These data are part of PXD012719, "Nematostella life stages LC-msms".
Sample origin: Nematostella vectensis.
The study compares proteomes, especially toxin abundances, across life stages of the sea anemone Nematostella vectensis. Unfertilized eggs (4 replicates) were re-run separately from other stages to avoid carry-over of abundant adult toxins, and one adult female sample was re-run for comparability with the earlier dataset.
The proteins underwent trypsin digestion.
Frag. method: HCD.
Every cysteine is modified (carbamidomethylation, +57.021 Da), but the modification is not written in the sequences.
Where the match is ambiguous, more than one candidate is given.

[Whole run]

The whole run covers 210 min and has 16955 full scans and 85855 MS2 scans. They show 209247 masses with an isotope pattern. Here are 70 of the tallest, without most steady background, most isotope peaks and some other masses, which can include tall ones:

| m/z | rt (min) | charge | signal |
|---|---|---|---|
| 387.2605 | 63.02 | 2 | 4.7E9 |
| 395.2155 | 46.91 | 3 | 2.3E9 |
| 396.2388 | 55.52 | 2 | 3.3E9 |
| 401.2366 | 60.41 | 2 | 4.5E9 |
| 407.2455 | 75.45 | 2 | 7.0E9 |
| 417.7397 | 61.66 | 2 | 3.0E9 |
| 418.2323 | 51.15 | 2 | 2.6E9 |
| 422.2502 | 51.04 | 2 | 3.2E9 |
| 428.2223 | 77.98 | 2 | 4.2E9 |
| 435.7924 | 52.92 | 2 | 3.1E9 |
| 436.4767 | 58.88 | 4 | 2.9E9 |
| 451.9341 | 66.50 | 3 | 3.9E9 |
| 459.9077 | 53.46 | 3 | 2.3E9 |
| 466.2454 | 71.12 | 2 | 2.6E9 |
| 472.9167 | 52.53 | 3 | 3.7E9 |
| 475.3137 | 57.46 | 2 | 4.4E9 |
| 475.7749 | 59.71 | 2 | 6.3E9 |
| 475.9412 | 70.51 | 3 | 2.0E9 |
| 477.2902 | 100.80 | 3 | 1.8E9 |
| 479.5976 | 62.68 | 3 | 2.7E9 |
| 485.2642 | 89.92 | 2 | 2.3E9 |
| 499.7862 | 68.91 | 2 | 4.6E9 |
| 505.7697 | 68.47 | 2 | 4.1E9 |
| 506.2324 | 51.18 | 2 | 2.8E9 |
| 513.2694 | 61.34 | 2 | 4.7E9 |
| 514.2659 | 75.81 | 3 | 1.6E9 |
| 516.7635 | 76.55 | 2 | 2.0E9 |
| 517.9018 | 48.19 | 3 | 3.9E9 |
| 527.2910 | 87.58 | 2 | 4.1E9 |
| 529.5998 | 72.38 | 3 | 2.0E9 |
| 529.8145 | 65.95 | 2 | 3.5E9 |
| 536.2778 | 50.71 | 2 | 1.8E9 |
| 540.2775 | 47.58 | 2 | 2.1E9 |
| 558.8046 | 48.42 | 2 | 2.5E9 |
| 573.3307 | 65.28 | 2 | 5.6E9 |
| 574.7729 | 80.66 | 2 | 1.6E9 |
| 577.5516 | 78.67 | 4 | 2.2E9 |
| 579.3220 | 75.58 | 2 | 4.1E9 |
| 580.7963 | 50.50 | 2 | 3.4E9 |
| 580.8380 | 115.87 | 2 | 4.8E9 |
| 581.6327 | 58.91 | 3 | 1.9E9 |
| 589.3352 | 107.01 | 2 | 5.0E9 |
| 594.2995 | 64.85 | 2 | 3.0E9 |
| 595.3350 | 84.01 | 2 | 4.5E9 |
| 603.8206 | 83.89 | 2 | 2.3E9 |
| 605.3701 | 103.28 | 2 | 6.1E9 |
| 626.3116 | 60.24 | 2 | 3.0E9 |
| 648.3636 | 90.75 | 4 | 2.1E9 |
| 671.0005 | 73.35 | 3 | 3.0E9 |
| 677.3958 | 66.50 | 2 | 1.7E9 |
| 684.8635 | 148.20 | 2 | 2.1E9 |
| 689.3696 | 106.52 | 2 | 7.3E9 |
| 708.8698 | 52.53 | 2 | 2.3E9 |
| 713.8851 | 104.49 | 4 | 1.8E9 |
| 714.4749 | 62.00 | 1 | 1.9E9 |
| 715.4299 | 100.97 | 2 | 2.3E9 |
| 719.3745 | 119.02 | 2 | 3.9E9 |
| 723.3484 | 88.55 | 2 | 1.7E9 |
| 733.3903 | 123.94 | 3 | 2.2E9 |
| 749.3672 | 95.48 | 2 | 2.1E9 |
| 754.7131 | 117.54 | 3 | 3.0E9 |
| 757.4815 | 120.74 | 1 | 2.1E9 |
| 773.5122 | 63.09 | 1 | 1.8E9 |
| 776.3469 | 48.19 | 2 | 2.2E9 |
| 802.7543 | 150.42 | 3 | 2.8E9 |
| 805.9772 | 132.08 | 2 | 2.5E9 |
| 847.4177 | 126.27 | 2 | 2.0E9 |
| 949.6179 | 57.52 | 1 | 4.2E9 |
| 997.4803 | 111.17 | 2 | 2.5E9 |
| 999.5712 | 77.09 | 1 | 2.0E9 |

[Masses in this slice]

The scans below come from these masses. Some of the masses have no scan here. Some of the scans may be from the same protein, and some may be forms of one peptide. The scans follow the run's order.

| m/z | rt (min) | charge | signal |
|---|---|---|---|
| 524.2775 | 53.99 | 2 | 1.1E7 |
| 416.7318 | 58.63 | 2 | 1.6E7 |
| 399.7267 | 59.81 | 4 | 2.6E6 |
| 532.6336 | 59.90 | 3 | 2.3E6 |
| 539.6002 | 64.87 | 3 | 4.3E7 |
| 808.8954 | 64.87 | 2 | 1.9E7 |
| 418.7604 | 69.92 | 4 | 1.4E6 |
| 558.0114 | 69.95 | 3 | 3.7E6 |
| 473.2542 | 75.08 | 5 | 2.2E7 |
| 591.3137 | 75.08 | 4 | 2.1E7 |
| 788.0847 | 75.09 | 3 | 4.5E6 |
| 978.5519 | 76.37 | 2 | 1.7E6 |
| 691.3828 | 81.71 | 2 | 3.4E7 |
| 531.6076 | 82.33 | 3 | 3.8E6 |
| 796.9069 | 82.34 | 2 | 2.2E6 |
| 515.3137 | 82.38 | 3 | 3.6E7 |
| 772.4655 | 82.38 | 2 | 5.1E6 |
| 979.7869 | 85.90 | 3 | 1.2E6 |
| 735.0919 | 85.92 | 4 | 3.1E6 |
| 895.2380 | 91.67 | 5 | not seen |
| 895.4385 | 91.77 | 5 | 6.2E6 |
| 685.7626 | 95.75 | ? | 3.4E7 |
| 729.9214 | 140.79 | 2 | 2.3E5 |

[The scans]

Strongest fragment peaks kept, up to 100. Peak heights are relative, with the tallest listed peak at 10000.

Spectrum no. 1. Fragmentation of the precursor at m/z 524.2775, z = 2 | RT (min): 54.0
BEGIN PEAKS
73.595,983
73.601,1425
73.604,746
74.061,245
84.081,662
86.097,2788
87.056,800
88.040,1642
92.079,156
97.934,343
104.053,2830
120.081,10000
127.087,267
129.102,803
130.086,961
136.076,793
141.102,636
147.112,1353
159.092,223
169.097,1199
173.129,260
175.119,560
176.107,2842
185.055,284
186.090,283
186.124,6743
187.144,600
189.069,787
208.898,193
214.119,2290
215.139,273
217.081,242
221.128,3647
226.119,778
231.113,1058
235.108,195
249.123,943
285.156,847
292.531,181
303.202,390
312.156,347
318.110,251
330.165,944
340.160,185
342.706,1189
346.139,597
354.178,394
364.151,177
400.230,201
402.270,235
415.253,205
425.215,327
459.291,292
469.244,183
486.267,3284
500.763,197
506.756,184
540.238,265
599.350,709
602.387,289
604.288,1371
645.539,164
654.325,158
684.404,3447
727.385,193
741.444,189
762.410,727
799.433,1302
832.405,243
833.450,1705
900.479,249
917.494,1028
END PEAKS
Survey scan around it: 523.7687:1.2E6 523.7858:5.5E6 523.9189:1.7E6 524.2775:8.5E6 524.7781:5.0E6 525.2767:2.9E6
Explained peaks: 74.061: immonium T, 84.081: immonium K-NH3, 86.097: immonium L/I, 88.040: immonium D, 120.081: immonium F, 129.102: y1-H2O, 130.086: y1-NH3, 147.112: y1, 221.128: a2, 231.113: b2-H2O, 249.123: b2, 342.706: y6++, 346.139: b3-H2O, 354.178: internal PQQ, 364.151: b3, 425.215: internal PQQA, 459.291: y4, 684.404: y6, 799.433: y7, 900.479: y8
Best hit: FTDPQQAIK (prob. 0.99)

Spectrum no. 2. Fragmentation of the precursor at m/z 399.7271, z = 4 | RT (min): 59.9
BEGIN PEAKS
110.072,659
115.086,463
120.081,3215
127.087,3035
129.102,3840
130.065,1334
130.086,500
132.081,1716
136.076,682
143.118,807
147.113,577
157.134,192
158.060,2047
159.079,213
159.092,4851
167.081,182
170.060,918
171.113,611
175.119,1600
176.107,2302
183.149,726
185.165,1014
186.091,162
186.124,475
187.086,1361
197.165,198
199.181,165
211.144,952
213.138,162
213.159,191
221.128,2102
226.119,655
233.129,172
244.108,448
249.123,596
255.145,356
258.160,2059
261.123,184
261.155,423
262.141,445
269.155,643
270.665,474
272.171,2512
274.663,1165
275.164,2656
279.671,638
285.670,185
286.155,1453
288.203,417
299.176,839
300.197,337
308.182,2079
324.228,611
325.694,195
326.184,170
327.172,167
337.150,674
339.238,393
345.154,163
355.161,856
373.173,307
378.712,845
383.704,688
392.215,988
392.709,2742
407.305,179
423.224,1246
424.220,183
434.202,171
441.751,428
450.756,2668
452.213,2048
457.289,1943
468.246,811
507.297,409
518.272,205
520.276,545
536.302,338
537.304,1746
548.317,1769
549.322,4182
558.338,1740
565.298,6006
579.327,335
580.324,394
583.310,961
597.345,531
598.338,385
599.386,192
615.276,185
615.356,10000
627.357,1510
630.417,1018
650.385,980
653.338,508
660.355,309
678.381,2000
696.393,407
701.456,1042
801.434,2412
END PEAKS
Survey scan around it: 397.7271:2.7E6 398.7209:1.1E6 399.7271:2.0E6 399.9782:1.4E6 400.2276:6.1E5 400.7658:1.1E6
Explained peaks: 159.092: immonium W, 175.119: y1, 183.149: internal PL-CO, 185.165: internal IV-CO, 186.124: internal GK, 187.086: b3++, 211.144: internal PL, 213.159: internal IV, 244.108: internal WG, 255.145: y2-NH3, 258.160: internal VW-CO, 270.665: y5-H2O++, 272.171: y2, 279.671: y5++, 286.155: internal VW, 299.176: y6-H2O++, 308.182: y6++, 324.228: internal PLI, 339.238: internal KPL, 345.154: internal WGT, 355.161: b3-H2O, 373.173: b3, 392.215: y7-H2O++, 392.709: y7-NH3++, 441.751: y8-H2O++, 450.756: y8++, 452.213: b4-H2O, 457.289: y4, 507.297: y9++, 558.338: y5, 565.298: b5-H2O, 583.310: b5, 597.345: y6-H2O, 615.356: y6, 678.381: b6-H2O, 696.393: b6, 801.434: y7
Best hit: EDKPLIVWGTGKPR (prob. 0.99)

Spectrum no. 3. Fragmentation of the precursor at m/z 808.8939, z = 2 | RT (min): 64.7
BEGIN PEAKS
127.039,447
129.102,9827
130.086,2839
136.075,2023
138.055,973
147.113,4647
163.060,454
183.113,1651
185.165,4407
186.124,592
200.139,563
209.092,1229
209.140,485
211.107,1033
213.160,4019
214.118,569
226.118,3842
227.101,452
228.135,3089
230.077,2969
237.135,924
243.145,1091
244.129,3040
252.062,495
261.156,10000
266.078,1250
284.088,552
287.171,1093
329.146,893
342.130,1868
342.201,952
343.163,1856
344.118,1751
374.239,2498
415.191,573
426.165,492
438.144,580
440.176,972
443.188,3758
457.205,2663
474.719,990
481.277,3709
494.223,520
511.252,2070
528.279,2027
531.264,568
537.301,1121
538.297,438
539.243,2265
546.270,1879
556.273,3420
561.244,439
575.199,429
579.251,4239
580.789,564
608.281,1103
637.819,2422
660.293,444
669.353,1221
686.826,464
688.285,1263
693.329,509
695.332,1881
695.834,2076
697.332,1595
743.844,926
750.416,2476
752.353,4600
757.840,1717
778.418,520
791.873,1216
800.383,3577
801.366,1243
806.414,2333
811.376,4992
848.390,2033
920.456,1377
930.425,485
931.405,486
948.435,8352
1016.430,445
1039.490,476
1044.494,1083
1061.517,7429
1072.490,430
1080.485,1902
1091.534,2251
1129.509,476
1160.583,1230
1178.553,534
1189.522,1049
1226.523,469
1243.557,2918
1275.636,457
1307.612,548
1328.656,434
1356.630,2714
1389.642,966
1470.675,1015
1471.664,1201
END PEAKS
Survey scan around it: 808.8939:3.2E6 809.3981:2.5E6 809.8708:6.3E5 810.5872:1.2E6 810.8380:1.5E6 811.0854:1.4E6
Explained peaks: 129.102: y1-H2O, 130.086: y1-NH3, 136.075: immonium Y, 147.113: y1, 185.165: internal VL-CO, 186.124: internal NV-CO, 200.139: a2, 211.107: b2-NH3, 213.160: internal VL, 214.118: internal NV, 228.135: b2, 230.077: internal ND, 243.145: y2-H2O, 244.129: y2-NH3, 261.156: y2, 329.146: internal DNV, 343.163: b3, 344.118: internal NDN, 374.239: y3, 438.144: internal NCY, 440.176: b4-NH3, 443.188: internal NDNV, 457.205: b4, 474.719: y7++, 528.279: a5, 531.264: y8++, 537.301: y4, 539.243: b5-NH3, 556.273: b5, 575.199: internal HNCY, 580.789: y9++, 637.819: y10++, 669.353: b6, 686.826: y11-NH3++, 695.332: y11++, 695.834: y11++ M+1, 697.332: y5, 743.844: y12-NH3++, 752.353: y12++, 778.418: a7, 800.383: precursor-NH3++, 806.414: b7, 811.376: y6, 920.456: b8, 931.405: y7-NH3, 948.435: y7, 1044.494: y8-NH3, 1061.517: y8, 1080.485: b9, 1160.583: y9, 1226.523: b10-NH3, 1243.557: b10, 1356.630: b11, 1389.642: y11, 1470.675: b12
Best hit: INDNVLHNCYLNK (prob. 0.99)

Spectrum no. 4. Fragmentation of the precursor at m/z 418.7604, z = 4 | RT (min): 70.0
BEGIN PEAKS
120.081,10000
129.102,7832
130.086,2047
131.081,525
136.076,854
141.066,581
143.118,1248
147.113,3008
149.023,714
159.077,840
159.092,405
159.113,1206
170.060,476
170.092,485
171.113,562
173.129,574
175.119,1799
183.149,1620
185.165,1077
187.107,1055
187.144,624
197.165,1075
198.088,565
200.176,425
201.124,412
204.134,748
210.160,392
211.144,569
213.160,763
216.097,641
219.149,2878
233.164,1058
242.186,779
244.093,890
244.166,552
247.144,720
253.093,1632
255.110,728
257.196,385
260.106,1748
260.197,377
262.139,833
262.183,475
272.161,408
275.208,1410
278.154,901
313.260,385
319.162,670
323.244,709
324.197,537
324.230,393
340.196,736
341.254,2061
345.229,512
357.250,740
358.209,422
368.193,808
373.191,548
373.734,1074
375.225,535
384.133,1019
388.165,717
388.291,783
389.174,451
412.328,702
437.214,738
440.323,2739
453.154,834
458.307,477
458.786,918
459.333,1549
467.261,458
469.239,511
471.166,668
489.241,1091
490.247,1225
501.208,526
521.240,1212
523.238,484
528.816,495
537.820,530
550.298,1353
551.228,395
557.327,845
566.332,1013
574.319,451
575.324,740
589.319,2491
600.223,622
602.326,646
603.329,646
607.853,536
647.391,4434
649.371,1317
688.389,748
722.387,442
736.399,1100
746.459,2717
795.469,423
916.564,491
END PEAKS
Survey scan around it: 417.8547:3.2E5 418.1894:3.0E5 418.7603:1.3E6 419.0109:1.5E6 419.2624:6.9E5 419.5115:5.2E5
Explained peaks: 129.102: y1-H2O, 130.086: y1-NH3, 147.113: y1, 198.088: internal TGG-H2O, 200.176: a2, 210.160: b2-H2O, 211.144: b2-NH3, 216.097: internal TGG, 257.196: y2-H2O, 260.106: internal GMA, 262.183: b5-H2O++, 272.161: internal TGL, 275.208: y2, 313.260: a3, 323.244: b3-H2O, 324.197: y6++, 324.230: b3-NH3, 341.254: b3, 373.191: internal GMAL, 373.734: y7++, 388.291: y3, 412.328: a4, 440.323: b4, 458.786: y9++, 459.333: y4, 528.816: y11-H2O++, 537.820: y11++, 557.327: y12-H2O++, 566.332: y12++, 607.853: y13-H2O++, 647.391: y6, 746.459: y7, 795.469: b9-H2O, 916.564: y9
Best hit: KVLVTGGTGLVGMALKK (prob. 0.99)

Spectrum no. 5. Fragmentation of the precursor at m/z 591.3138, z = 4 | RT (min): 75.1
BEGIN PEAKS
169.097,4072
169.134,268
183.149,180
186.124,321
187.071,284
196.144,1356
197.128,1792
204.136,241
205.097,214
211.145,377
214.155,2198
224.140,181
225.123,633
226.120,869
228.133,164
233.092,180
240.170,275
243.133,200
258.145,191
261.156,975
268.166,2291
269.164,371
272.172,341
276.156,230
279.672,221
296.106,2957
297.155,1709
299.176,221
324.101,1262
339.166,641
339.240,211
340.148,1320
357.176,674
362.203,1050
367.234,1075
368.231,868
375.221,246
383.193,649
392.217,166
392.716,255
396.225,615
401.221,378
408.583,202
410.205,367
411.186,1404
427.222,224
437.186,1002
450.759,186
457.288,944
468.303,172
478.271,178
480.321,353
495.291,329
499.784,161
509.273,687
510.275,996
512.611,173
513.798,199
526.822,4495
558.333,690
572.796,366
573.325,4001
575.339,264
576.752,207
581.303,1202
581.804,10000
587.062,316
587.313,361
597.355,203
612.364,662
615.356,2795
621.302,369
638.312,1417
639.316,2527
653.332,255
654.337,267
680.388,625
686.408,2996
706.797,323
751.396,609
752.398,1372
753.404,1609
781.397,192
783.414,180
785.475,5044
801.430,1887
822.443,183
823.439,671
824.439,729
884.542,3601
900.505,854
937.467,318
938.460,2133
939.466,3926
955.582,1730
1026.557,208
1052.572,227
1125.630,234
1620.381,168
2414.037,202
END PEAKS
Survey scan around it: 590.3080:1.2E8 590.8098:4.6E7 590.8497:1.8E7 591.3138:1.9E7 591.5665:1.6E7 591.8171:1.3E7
Relative to scan 2, this peptide measures about 766.35 Da heavier. Shared peaks include that scan's y2, y4, y5, y5++, y6, y7 and y8++.
Explained peaks: 272.172: y2, 279.672: y5++, 296.106: a2, 299.176: y6-H2O++, 324.101: b2, 392.217: y7-H2O++, 392.716: y7-NH3++, 401.221: y7++, 408.583: y11+++, 437.186: b3, 450.759: y8++, 457.288: y4, 558.333: y5, 575.339: y15+++, 587.062: precursor-NH3++++, 587.313: precursor-NH3++++ M+1, 597.355: y6-H2O, 612.364: y11++, 615.356: y6, 680.388: y18+++, 781.397: b13++, 783.414: y7-H2O, 801.430: y7, 900.505: y8
Best hit: CYLAMKEDKPLIVWGTGKPR (prob. 0.99)

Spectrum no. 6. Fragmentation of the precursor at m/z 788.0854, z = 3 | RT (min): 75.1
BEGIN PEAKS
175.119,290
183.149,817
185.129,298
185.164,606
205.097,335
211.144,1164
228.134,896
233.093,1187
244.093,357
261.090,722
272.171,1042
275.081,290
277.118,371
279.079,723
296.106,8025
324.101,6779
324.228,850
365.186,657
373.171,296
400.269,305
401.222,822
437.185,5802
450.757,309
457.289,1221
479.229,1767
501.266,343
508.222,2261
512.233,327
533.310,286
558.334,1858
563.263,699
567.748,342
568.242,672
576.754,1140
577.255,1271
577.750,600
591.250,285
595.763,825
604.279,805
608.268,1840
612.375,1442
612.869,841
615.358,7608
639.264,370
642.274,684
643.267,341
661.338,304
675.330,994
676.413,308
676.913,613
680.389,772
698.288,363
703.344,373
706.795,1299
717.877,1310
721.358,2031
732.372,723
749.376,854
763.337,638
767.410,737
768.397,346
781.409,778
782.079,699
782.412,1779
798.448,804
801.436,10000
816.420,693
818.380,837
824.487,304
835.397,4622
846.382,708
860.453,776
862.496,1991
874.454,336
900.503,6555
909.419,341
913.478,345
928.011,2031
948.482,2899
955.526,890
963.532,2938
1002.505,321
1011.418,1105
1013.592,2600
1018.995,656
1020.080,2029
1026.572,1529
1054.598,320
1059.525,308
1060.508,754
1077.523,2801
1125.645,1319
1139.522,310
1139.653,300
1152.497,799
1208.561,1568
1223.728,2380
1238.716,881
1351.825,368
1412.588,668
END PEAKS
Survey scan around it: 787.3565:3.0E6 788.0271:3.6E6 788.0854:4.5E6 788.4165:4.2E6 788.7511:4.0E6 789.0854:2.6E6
Same neutral mass as scan 5, in a different charge state and at about the same time. The peaks in common include that scan's y4, y5, y6, y7, y7++, y8, y8++ and y18+++.
Explained peaks: 175.119: y1, 183.149: internal PL-CO, 185.129: internal LA, 211.144: internal PL, 272.171: y2, 296.106: a2, 324.101: b2, 324.228: internal PLI, 373.171: internal KED, 400.269: y3, 401.222: y7++, 437.185: b3, 450.757: y8++, 457.289: y4, 479.229: internal YLAM, 501.266: internal KEDK, 508.222: b4, 558.334: y5, 615.358: y6, 639.264: b5, 675.330: b11++, 676.413: y12++, 680.389: y18+++, 781.409: b13++, 782.079: precursor-H2O+++, 782.412: precursor-NH3+++, 798.448: y14++, 801.436: y7, 862.496: y15++, 874.454: b14++, 900.503: y8, 928.011: y16++, 963.532: y17++, 1011.418: b8, 1013.592: y9, 1020.080: y18++, 1139.522: b9, 1223.728: y11, 1351.825: y12
Best hit: CYLAMKEDKPLIVWGTGKPR (prob. 0.99)

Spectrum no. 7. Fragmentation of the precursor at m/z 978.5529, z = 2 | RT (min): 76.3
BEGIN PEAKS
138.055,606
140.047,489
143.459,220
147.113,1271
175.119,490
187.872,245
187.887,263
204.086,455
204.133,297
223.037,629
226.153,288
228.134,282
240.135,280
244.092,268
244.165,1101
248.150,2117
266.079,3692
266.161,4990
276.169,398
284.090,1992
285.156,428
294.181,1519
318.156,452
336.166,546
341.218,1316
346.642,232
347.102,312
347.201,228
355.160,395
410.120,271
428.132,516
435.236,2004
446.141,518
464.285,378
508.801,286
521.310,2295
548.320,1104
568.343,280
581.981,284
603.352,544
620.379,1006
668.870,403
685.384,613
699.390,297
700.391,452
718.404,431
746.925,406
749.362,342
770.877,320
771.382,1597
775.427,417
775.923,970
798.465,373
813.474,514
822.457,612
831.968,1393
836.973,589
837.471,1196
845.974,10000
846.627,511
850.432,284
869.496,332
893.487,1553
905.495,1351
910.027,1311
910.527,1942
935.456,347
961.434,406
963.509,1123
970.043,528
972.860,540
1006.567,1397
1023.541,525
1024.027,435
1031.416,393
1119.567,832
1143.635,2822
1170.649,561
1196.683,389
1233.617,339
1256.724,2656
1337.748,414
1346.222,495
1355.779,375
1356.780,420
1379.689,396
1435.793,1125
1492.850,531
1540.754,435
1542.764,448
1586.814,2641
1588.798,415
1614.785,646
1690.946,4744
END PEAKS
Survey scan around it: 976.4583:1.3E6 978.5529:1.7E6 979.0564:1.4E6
Explained peaks: 147.113: y1, 228.134: internal GGL, 248.150: b2-H2O, 266.161: b2, 276.169: y2-H2O, 294.181: y2, 318.156: internal PTH-H2O, 336.166: internal PTH, 435.236: internal PTHV, 464.285: y4, 521.310: y5, 548.320: internal PTHVI, 603.352: b11++, 620.379: y6, 668.870: b12++, 700.391: b6, 718.404: b13++, 746.925: b14++, 775.427: b15++, 813.474: b7, 822.457: y8, 831.968: b16++, 836.973: y16-H2O++, 837.471: y16-NH3++, 845.974: y16++, 893.487: y9, 905.495: b17++, 910.027: y17++, 910.527: y17++ M+1, 970.043: precursor-NH3++, 1006.567: y10, 1143.635: y11, 1256.724: y12, 1355.779: y13, 1356.780: y13 M+1, 1435.793: b13, 1690.946: y16
Best hit: HKPTHVIHLAAMVGGLFK (prob. 0.99)

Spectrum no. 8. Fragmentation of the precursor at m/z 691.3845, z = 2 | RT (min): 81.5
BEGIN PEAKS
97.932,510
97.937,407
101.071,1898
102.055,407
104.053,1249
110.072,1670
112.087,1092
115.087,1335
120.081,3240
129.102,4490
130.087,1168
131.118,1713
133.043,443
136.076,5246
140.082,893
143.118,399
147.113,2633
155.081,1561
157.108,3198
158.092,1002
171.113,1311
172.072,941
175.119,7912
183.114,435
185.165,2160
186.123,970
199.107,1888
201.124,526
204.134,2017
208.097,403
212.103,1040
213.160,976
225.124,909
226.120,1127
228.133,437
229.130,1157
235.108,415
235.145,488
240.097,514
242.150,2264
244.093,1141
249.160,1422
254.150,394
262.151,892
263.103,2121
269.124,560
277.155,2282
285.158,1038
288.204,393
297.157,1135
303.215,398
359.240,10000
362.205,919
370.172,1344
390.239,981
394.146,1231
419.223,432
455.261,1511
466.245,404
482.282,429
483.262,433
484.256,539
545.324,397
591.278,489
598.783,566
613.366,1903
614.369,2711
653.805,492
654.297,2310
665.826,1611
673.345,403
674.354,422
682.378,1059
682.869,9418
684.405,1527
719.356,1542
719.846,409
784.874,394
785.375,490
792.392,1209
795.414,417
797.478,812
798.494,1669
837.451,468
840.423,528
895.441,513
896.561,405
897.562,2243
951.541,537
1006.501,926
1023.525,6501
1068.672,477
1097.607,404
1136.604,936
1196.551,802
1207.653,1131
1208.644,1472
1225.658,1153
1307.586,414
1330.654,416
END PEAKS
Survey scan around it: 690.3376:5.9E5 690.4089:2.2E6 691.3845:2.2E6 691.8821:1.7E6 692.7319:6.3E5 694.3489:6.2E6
Explained peaks: 101.071: immonium Q, 112.087: immonium R-NH3, 120.081: immonium F, 136.076: immonium Y, 157.108: y1-H2O, 158.092: y1-NH3, 175.119: y1, 229.130: y2-NH3, 359.240: y3, 419.223: y7++, 545.324: b4, 682.378: precursor-H2O++, 682.869: precursor-NH3++, 795.414: b6, 837.451: y7, 1006.501: b8-NH3, 1023.525: b8, 1097.607: y9, 1136.604: b9, 1207.653: b10, 1208.644: y10-NH3, 1225.658: y10
Best hit: RQFIYSLDLAR (prob. 0.99)

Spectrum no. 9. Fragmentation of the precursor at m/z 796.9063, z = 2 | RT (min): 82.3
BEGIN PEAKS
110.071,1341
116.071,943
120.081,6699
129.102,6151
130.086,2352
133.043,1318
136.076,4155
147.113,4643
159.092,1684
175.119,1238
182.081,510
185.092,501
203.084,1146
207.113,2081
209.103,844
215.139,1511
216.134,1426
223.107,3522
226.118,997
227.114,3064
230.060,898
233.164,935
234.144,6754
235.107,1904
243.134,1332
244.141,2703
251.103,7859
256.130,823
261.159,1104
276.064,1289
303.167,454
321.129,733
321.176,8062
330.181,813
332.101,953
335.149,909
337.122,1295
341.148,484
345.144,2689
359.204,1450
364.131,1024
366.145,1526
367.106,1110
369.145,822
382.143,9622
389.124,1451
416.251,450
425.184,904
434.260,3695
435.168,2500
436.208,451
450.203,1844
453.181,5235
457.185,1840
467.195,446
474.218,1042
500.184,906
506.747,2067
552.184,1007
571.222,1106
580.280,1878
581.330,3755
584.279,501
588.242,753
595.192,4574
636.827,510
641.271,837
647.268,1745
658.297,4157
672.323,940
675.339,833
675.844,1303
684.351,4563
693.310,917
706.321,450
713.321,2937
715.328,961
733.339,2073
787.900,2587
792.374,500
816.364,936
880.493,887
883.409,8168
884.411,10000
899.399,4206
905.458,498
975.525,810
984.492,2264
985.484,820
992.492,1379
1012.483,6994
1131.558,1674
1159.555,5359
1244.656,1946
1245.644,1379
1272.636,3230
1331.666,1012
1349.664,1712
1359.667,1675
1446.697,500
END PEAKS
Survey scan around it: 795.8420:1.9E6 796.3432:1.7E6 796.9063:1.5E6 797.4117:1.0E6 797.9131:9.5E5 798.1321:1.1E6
Explained peaks: 120.081: immonium F, 129.102: y1-H2O, 130.086: y1-NH3, 147.113: y1, 159.092: immonium W, 216.134: y2-H2O, 227.114: b2-NH3, 234.144: y2, 244.141: b2, 303.167: y3-H2O, 321.176: y3, 341.148: internal PNE, 416.251: y4-H2O, 434.260: y4, 450.203: b7++, 506.747: b8++, 580.280: b9++, 581.330: y5, 584.279: b5, 636.827: b10++, 675.339: y11++, 675.844: y11++ M+1, 713.321: b6, 787.900: precursor-H2O++, 880.493: y7, 899.399: b7, 984.492: a8, 1012.483: b8, 1131.558: a9, 1159.555: b9, 1272.636: b10, 1331.666: y11-H2O, 1349.664: y11, 1359.667: b11, 1446.697: b12
Best hit: SRPNEEWIFLSSK (prob. 0.99)

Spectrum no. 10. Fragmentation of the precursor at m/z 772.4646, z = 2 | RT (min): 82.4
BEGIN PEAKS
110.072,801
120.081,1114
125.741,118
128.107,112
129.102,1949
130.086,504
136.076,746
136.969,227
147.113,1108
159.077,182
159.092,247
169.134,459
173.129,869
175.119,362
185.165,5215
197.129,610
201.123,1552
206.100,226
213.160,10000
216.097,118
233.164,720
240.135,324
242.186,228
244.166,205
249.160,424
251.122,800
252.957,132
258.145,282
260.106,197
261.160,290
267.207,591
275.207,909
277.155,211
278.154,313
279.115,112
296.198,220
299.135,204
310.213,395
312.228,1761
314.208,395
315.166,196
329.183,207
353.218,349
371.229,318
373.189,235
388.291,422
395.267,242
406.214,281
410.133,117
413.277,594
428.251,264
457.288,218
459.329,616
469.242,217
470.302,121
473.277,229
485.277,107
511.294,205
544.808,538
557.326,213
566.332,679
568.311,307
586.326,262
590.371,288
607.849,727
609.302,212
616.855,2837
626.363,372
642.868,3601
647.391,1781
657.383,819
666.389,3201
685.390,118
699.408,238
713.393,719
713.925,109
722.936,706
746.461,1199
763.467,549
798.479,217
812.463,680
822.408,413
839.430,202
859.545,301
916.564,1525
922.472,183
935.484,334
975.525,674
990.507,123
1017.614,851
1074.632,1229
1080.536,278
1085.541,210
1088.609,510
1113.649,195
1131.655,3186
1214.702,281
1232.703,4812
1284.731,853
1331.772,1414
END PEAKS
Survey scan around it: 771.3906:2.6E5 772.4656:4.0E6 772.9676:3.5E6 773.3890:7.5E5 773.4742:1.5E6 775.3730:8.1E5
Relative to scan 4, this peptide measures about 128.10 Da lighter. Shared peaks include scan 4's y1, y2, y3, y4, y6, y7, y9 and y12++. Moved by the same mass: scan 4's b3 to 213.160 (b2 here), b4 to 312.228 (b3 here).
Explained peaks: 129.102: y1-H2O, 130.086: y1-NH3, 147.113: y1, 159.077: internal TG, 173.129: internal VT-CO, 185.165: a2, 201.123: internal VT, 213.160: b2, 216.097: internal TGG, 240.135: internal VTG-H2O, 242.186: internal LK, 258.145: internal VTG, 260.106: internal GMA, 275.207: y2, 296.198: internal LVT-H2O, 312.228: b3, 314.208: internal LVT, 315.166: internal VTGG, 329.183: internal GTGL, 371.229: internal LVTG, 373.189: internal GMAL, 388.291: y3, 395.267: b4-H2O, 413.277: b4, 459.329: y4, 470.302: b5, 557.326: y12-H2O++, 566.332: y12++, 590.371: y5, 607.849: y13-H2O++, 616.855: y13++, 647.391: y6, 657.383: y14-H2O++, 666.389: y14++, 685.390: b8, 699.408: b15++, 713.925: y15-H2O++, 722.936: y15++, 746.461: y7, 763.467: precursor-H2O++, 798.479: b9, 859.545: y8, 916.564: y9, 1017.614: y10, 1074.632: y11, 1113.649: y12-H2O, 1131.655: y12, 1214.702: y13-H2O, 1232.703: y13, 1331.772: y14
Best hit: VLVTGGTGLVGMALKK (prob. 0.99)
Another precursor seems to contribute: FIPVLYVSPKPER (2+), giving 175.119: y1, 261.160: b2, 626.363: y5, 713.393: y6, 812.463: y7, 975.525: y8, 1088.609: y9, 1284.731: y11

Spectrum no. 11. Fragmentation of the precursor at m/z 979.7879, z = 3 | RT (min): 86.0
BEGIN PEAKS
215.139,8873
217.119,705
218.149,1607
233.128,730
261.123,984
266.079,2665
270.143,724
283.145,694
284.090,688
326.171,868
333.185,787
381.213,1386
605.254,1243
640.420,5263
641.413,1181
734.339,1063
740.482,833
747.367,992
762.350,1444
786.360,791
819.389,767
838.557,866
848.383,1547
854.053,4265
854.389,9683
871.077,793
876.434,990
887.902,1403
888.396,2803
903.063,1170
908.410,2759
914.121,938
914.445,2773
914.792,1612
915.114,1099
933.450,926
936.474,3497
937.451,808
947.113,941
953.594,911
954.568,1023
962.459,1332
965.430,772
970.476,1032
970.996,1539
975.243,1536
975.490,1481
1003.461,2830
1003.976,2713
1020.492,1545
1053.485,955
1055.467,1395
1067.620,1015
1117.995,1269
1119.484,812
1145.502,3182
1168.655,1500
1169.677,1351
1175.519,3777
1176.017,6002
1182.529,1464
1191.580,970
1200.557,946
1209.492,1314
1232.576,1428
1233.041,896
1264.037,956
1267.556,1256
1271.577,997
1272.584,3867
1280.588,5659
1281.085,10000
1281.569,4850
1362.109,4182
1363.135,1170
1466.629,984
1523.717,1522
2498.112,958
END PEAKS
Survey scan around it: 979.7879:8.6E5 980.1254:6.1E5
Explained peaks: 215.139: b2, 218.149: y2, 326.171: internal PID, 381.213: y3, 762.350: y14++, 819.389: y7, 854.053: y23+++, 854.389: y23+++ M+1, 887.902: y16++, 888.396: y16++ M+1, 908.410: y24+++, 933.450: b8, 937.451: y17++, 1003.461: y9-NH3, 1020.492: y9, 1053.485: y19++, 1117.995: y20++, 1175.519: y21++, 1176.017: y21++ M+1, 1271.577: y23-H2O++, 1272.584: y11, 1280.588: y23++, 1281.085: y23++ M+1, 1362.109: y24++, 1523.717: y14
Best hit: TIYPIDETMVHNGPPHDSNFGYAYAK (prob. 0.99)

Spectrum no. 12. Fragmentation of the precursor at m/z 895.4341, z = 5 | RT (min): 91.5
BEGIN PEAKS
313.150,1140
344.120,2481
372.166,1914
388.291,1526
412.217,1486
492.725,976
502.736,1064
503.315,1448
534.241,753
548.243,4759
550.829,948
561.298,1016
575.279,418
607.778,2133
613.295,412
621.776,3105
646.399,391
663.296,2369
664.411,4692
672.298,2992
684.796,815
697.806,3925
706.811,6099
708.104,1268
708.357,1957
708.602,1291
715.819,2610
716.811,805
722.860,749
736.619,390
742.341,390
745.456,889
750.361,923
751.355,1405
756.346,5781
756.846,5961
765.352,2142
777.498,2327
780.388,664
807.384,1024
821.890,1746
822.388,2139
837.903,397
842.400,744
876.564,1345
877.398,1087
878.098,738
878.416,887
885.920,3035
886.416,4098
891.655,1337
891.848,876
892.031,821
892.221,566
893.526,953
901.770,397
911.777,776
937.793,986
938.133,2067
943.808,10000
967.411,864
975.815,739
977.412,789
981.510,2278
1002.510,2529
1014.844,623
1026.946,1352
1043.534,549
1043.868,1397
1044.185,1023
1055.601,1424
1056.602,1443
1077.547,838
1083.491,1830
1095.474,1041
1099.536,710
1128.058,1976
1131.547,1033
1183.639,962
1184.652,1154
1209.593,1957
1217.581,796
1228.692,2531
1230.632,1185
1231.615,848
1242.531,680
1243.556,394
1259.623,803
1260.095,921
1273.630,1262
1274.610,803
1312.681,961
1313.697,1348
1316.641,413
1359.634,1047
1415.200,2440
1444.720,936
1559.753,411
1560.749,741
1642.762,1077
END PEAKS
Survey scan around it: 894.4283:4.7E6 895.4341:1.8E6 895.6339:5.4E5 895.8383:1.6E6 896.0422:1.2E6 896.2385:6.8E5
Explained peaks: 372.166: b3, 548.243: b9++, 550.829: y10++, 621.776: b10++, 663.296: b11-H2O++, 664.411: y6, 672.298: b11++, 706.811: b12-H2O++, 715.819: b12++, 750.361: b6, 756.346: b13-H2O++, 756.846: b13-NH3++, 765.352: b13++, 777.498: y7, 807.384: b7, 821.890: b14++, 822.388: b14++ M+1, 876.564: y8, 878.098: y23+++, 911.777: y24+++, 967.411: b8, 1014.844: y27+++, 1043.868: y28+++, 1077.547: y29+++, 1095.474: b9, 1099.536: y19++, 1128.058: y20++, 1209.593: y21++, 1242.531: b10, 1316.641: y23++, 1642.762: b14
Best hit: AYHIQHGCQFTSVIPTN(+0.98)VYGPHDNYNLEDSHVIPGLIHK as its M+1 isotope (prob. 0.65); or AYHIQHGCQFTSVIPTNVYGPHDNYNLEDSHVIPGLIHK as its M+2 isotope (prob. 0.20)
Either deamidation, or the instrument picked a heavier isotope.

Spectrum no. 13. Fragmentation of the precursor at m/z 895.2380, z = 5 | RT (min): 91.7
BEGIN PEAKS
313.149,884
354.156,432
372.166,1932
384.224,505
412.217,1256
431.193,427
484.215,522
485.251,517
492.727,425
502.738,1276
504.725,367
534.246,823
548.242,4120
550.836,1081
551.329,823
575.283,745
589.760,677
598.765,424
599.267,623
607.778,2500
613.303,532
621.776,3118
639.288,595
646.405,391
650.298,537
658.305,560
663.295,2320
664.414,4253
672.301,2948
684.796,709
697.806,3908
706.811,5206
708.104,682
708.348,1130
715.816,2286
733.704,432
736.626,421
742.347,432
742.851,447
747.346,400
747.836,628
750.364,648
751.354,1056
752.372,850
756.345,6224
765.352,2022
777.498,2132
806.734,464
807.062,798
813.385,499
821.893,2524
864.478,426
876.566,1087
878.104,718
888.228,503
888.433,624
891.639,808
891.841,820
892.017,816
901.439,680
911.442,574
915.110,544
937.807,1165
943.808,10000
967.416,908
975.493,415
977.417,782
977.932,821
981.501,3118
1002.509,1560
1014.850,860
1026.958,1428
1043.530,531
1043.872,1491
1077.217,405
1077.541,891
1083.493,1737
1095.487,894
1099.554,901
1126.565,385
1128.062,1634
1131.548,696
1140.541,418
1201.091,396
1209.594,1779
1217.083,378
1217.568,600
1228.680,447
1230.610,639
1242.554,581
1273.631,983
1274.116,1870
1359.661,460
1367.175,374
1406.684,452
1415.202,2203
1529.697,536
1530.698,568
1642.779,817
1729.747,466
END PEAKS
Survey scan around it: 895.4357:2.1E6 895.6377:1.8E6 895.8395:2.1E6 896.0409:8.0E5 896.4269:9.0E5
Explained peaks: 313.149: internal PTN, 354.156: b3-H2O, 372.166: b3, 412.217: internal PTNV, 484.215: b8++, 485.251: b4, 548.242: b9++, 550.836: y10++, 575.283: internal PTNVY, 613.303: b5, 621.776: b10++, 663.295: b11-H2O++, 664.414: y6, 672.301: b11++, 706.811: b12-H2O++, 715.816: b12++, 750.364: b6, 752.372: y20+++, 756.345: b13-H2O++, 765.352: b13++, 777.498: y7, 806.734: y21+++, 807.062: y21+++ M+1, 813.385: b14-NH3++, 821.893: b14++, 876.566: y8, 891.639: precursor-NH3^5, 891.841: precursor-NH3^5 M+1, 943.808: y25+++, 967.416: b8, 981.501: y26+++, 1043.530: y28+++, 1043.872: y28+++ M+1, 1077.217: y29+++, 1095.487: b9, 1099.554: y19++, 1128.062: y20++, 1201.091: y21-NH3++, 1209.594: y21++, 1242.554: b10, 1406.684: y25-NH3++, 1415.202: y25++, 1529.697: b13, 1530.698: b13 M+1, 1642.779: b14
Best hit: AYHIQHGCQFTSVIPTNVYGPHDNYNLEDSHVIPGLIHK as its M+1 isotope (prob. 0.95)

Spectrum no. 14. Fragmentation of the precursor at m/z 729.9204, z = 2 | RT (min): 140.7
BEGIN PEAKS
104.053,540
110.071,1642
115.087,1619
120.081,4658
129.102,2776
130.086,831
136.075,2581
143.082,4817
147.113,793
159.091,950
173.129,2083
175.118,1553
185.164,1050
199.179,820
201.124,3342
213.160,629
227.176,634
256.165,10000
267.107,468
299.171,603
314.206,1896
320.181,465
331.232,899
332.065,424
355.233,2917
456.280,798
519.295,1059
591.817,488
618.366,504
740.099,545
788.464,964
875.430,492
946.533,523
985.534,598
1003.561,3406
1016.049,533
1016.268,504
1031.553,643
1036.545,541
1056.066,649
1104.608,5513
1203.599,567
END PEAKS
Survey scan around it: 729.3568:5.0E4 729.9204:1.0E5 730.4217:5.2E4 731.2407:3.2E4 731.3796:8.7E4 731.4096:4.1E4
Explained peaks: 104.053: immonium M, 115.087: a1, 129.102: y1-H2O, 130.086: y1-NH3, 143.082: b1, 147.113: y1, 173.129: internal VT-CO, 185.164: internal LV-CO, 201.124: internal VT, 213.160: internal LV, 256.165: b2, 314.206: y3-NH3, 331.232: y3, 355.233: b3, 456.280: b4, 519.295: y5, 618.366: y6, 788.464: y8, 946.533: y10, 1003.561: y11, 1104.608: y12
Best hit: (+43.01)-VLVTGGTGLVGMALK (prob. 0.90)

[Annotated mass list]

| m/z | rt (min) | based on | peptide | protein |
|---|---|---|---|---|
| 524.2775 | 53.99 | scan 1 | FTDPQQAIK | GDP-L-fucose synthase (A7SMS4) |
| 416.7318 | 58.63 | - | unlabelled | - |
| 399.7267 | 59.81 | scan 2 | EDKPLIVWGTGKPR | GDP-L-fucose synthase (A7SMS4) |
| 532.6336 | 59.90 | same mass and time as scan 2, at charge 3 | EDKPLIVWGTGKPR | GDP-L-fucose synthase (A7SMS4) |
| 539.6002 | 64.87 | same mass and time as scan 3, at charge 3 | INDNVLHNCYLNK | GDP-L-fucose synthase (A7SMS4) |
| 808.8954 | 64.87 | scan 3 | INDNVLHNCYLNK | GDP-L-fucose synthase (A7SMS4) |
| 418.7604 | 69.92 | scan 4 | KVLVTGGTGLVGMALKK | GDP-L-fucose synthase (A7SMS4) |
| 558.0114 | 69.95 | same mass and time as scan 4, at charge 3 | KVLVTGGTGLVGMALKK | GDP-L-fucose synthase (A7SMS4) |
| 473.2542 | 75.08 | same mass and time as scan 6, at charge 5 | CYLAMKEDKPLIVWGTGKPR | GDP-L-fucose synthase (A7SMS4) |
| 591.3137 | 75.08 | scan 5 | CYLAMKEDKPLIVWGTGKPR | GDP-L-fucose synthase (A7SMS4) |
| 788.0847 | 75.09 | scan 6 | CYLAMKEDKPLIVWGTGKPR | GDP-L-fucose synthase (A7SMS4) |
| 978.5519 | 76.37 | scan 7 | HKPTHVIHLAAMVGGLFK | GDP-L-fucose synthase (A7SMS4) |
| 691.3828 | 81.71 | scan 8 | RQFIYSLDLAR | GDP-L-fucose synthase (A7SMS4) |
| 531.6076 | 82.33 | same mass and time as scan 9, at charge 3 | SRPNEEWIFLSSK | GDP-L-fucose synthase (A7SMS4) |
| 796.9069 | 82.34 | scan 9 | SRPNEEWIFLSSK | GDP-L-fucose synthase (A7SMS4) |
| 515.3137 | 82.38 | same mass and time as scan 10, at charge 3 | VLVTGGTGLVGMALKK | GDP-L-fucose synthase (A7SMS4) |
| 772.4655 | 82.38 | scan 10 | VLVTGGTGLVGMALKK | GDP-L-fucose synthase (A7SMS4) |
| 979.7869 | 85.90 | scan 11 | TIYPIDETMVHNGPPHDSNFGYAYAK | GDP-L-fucose synthase (A7SMS4) |
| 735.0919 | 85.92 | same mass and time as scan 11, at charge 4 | TIYPIDETMVHNGPPHDSNFGYAYAK | GDP-L-fucose synthase (A7SMS4) |
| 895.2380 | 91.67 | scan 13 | AYHIQHGCQFTSVIPTNVYGPHDNYNLEDSHVIPGLIHK as its M+1 isotope | GDP-L-fucose synthase (A7SMS4) |
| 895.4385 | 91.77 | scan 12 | AYHIQHGCQFTSVIPTN(+0.98)VYGPHDNYNLEDSHVIPGLIHK as its M+1 isotope (uncertain) | GDP-L-fucose synthase (A7SMS4) |
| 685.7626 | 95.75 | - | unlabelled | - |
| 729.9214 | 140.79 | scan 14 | (+43.01)-VLVTGGTGLVGMALK | GDP-L-fucose synthase (A7SMS4) |

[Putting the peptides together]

- Scans 1, 2, 3, 4, 5, 6, 7, 8, 9, 10, 11, 12, 13 and 14: 12 peptides of GDP-L-fucose synthase (NEMVEDRAFT_v1g124032, A7SMS4). These scans cover residues 19-35, 42-54, 71-88, 103-115, 132-157, 166-235 and 308-316 of its 331 residues.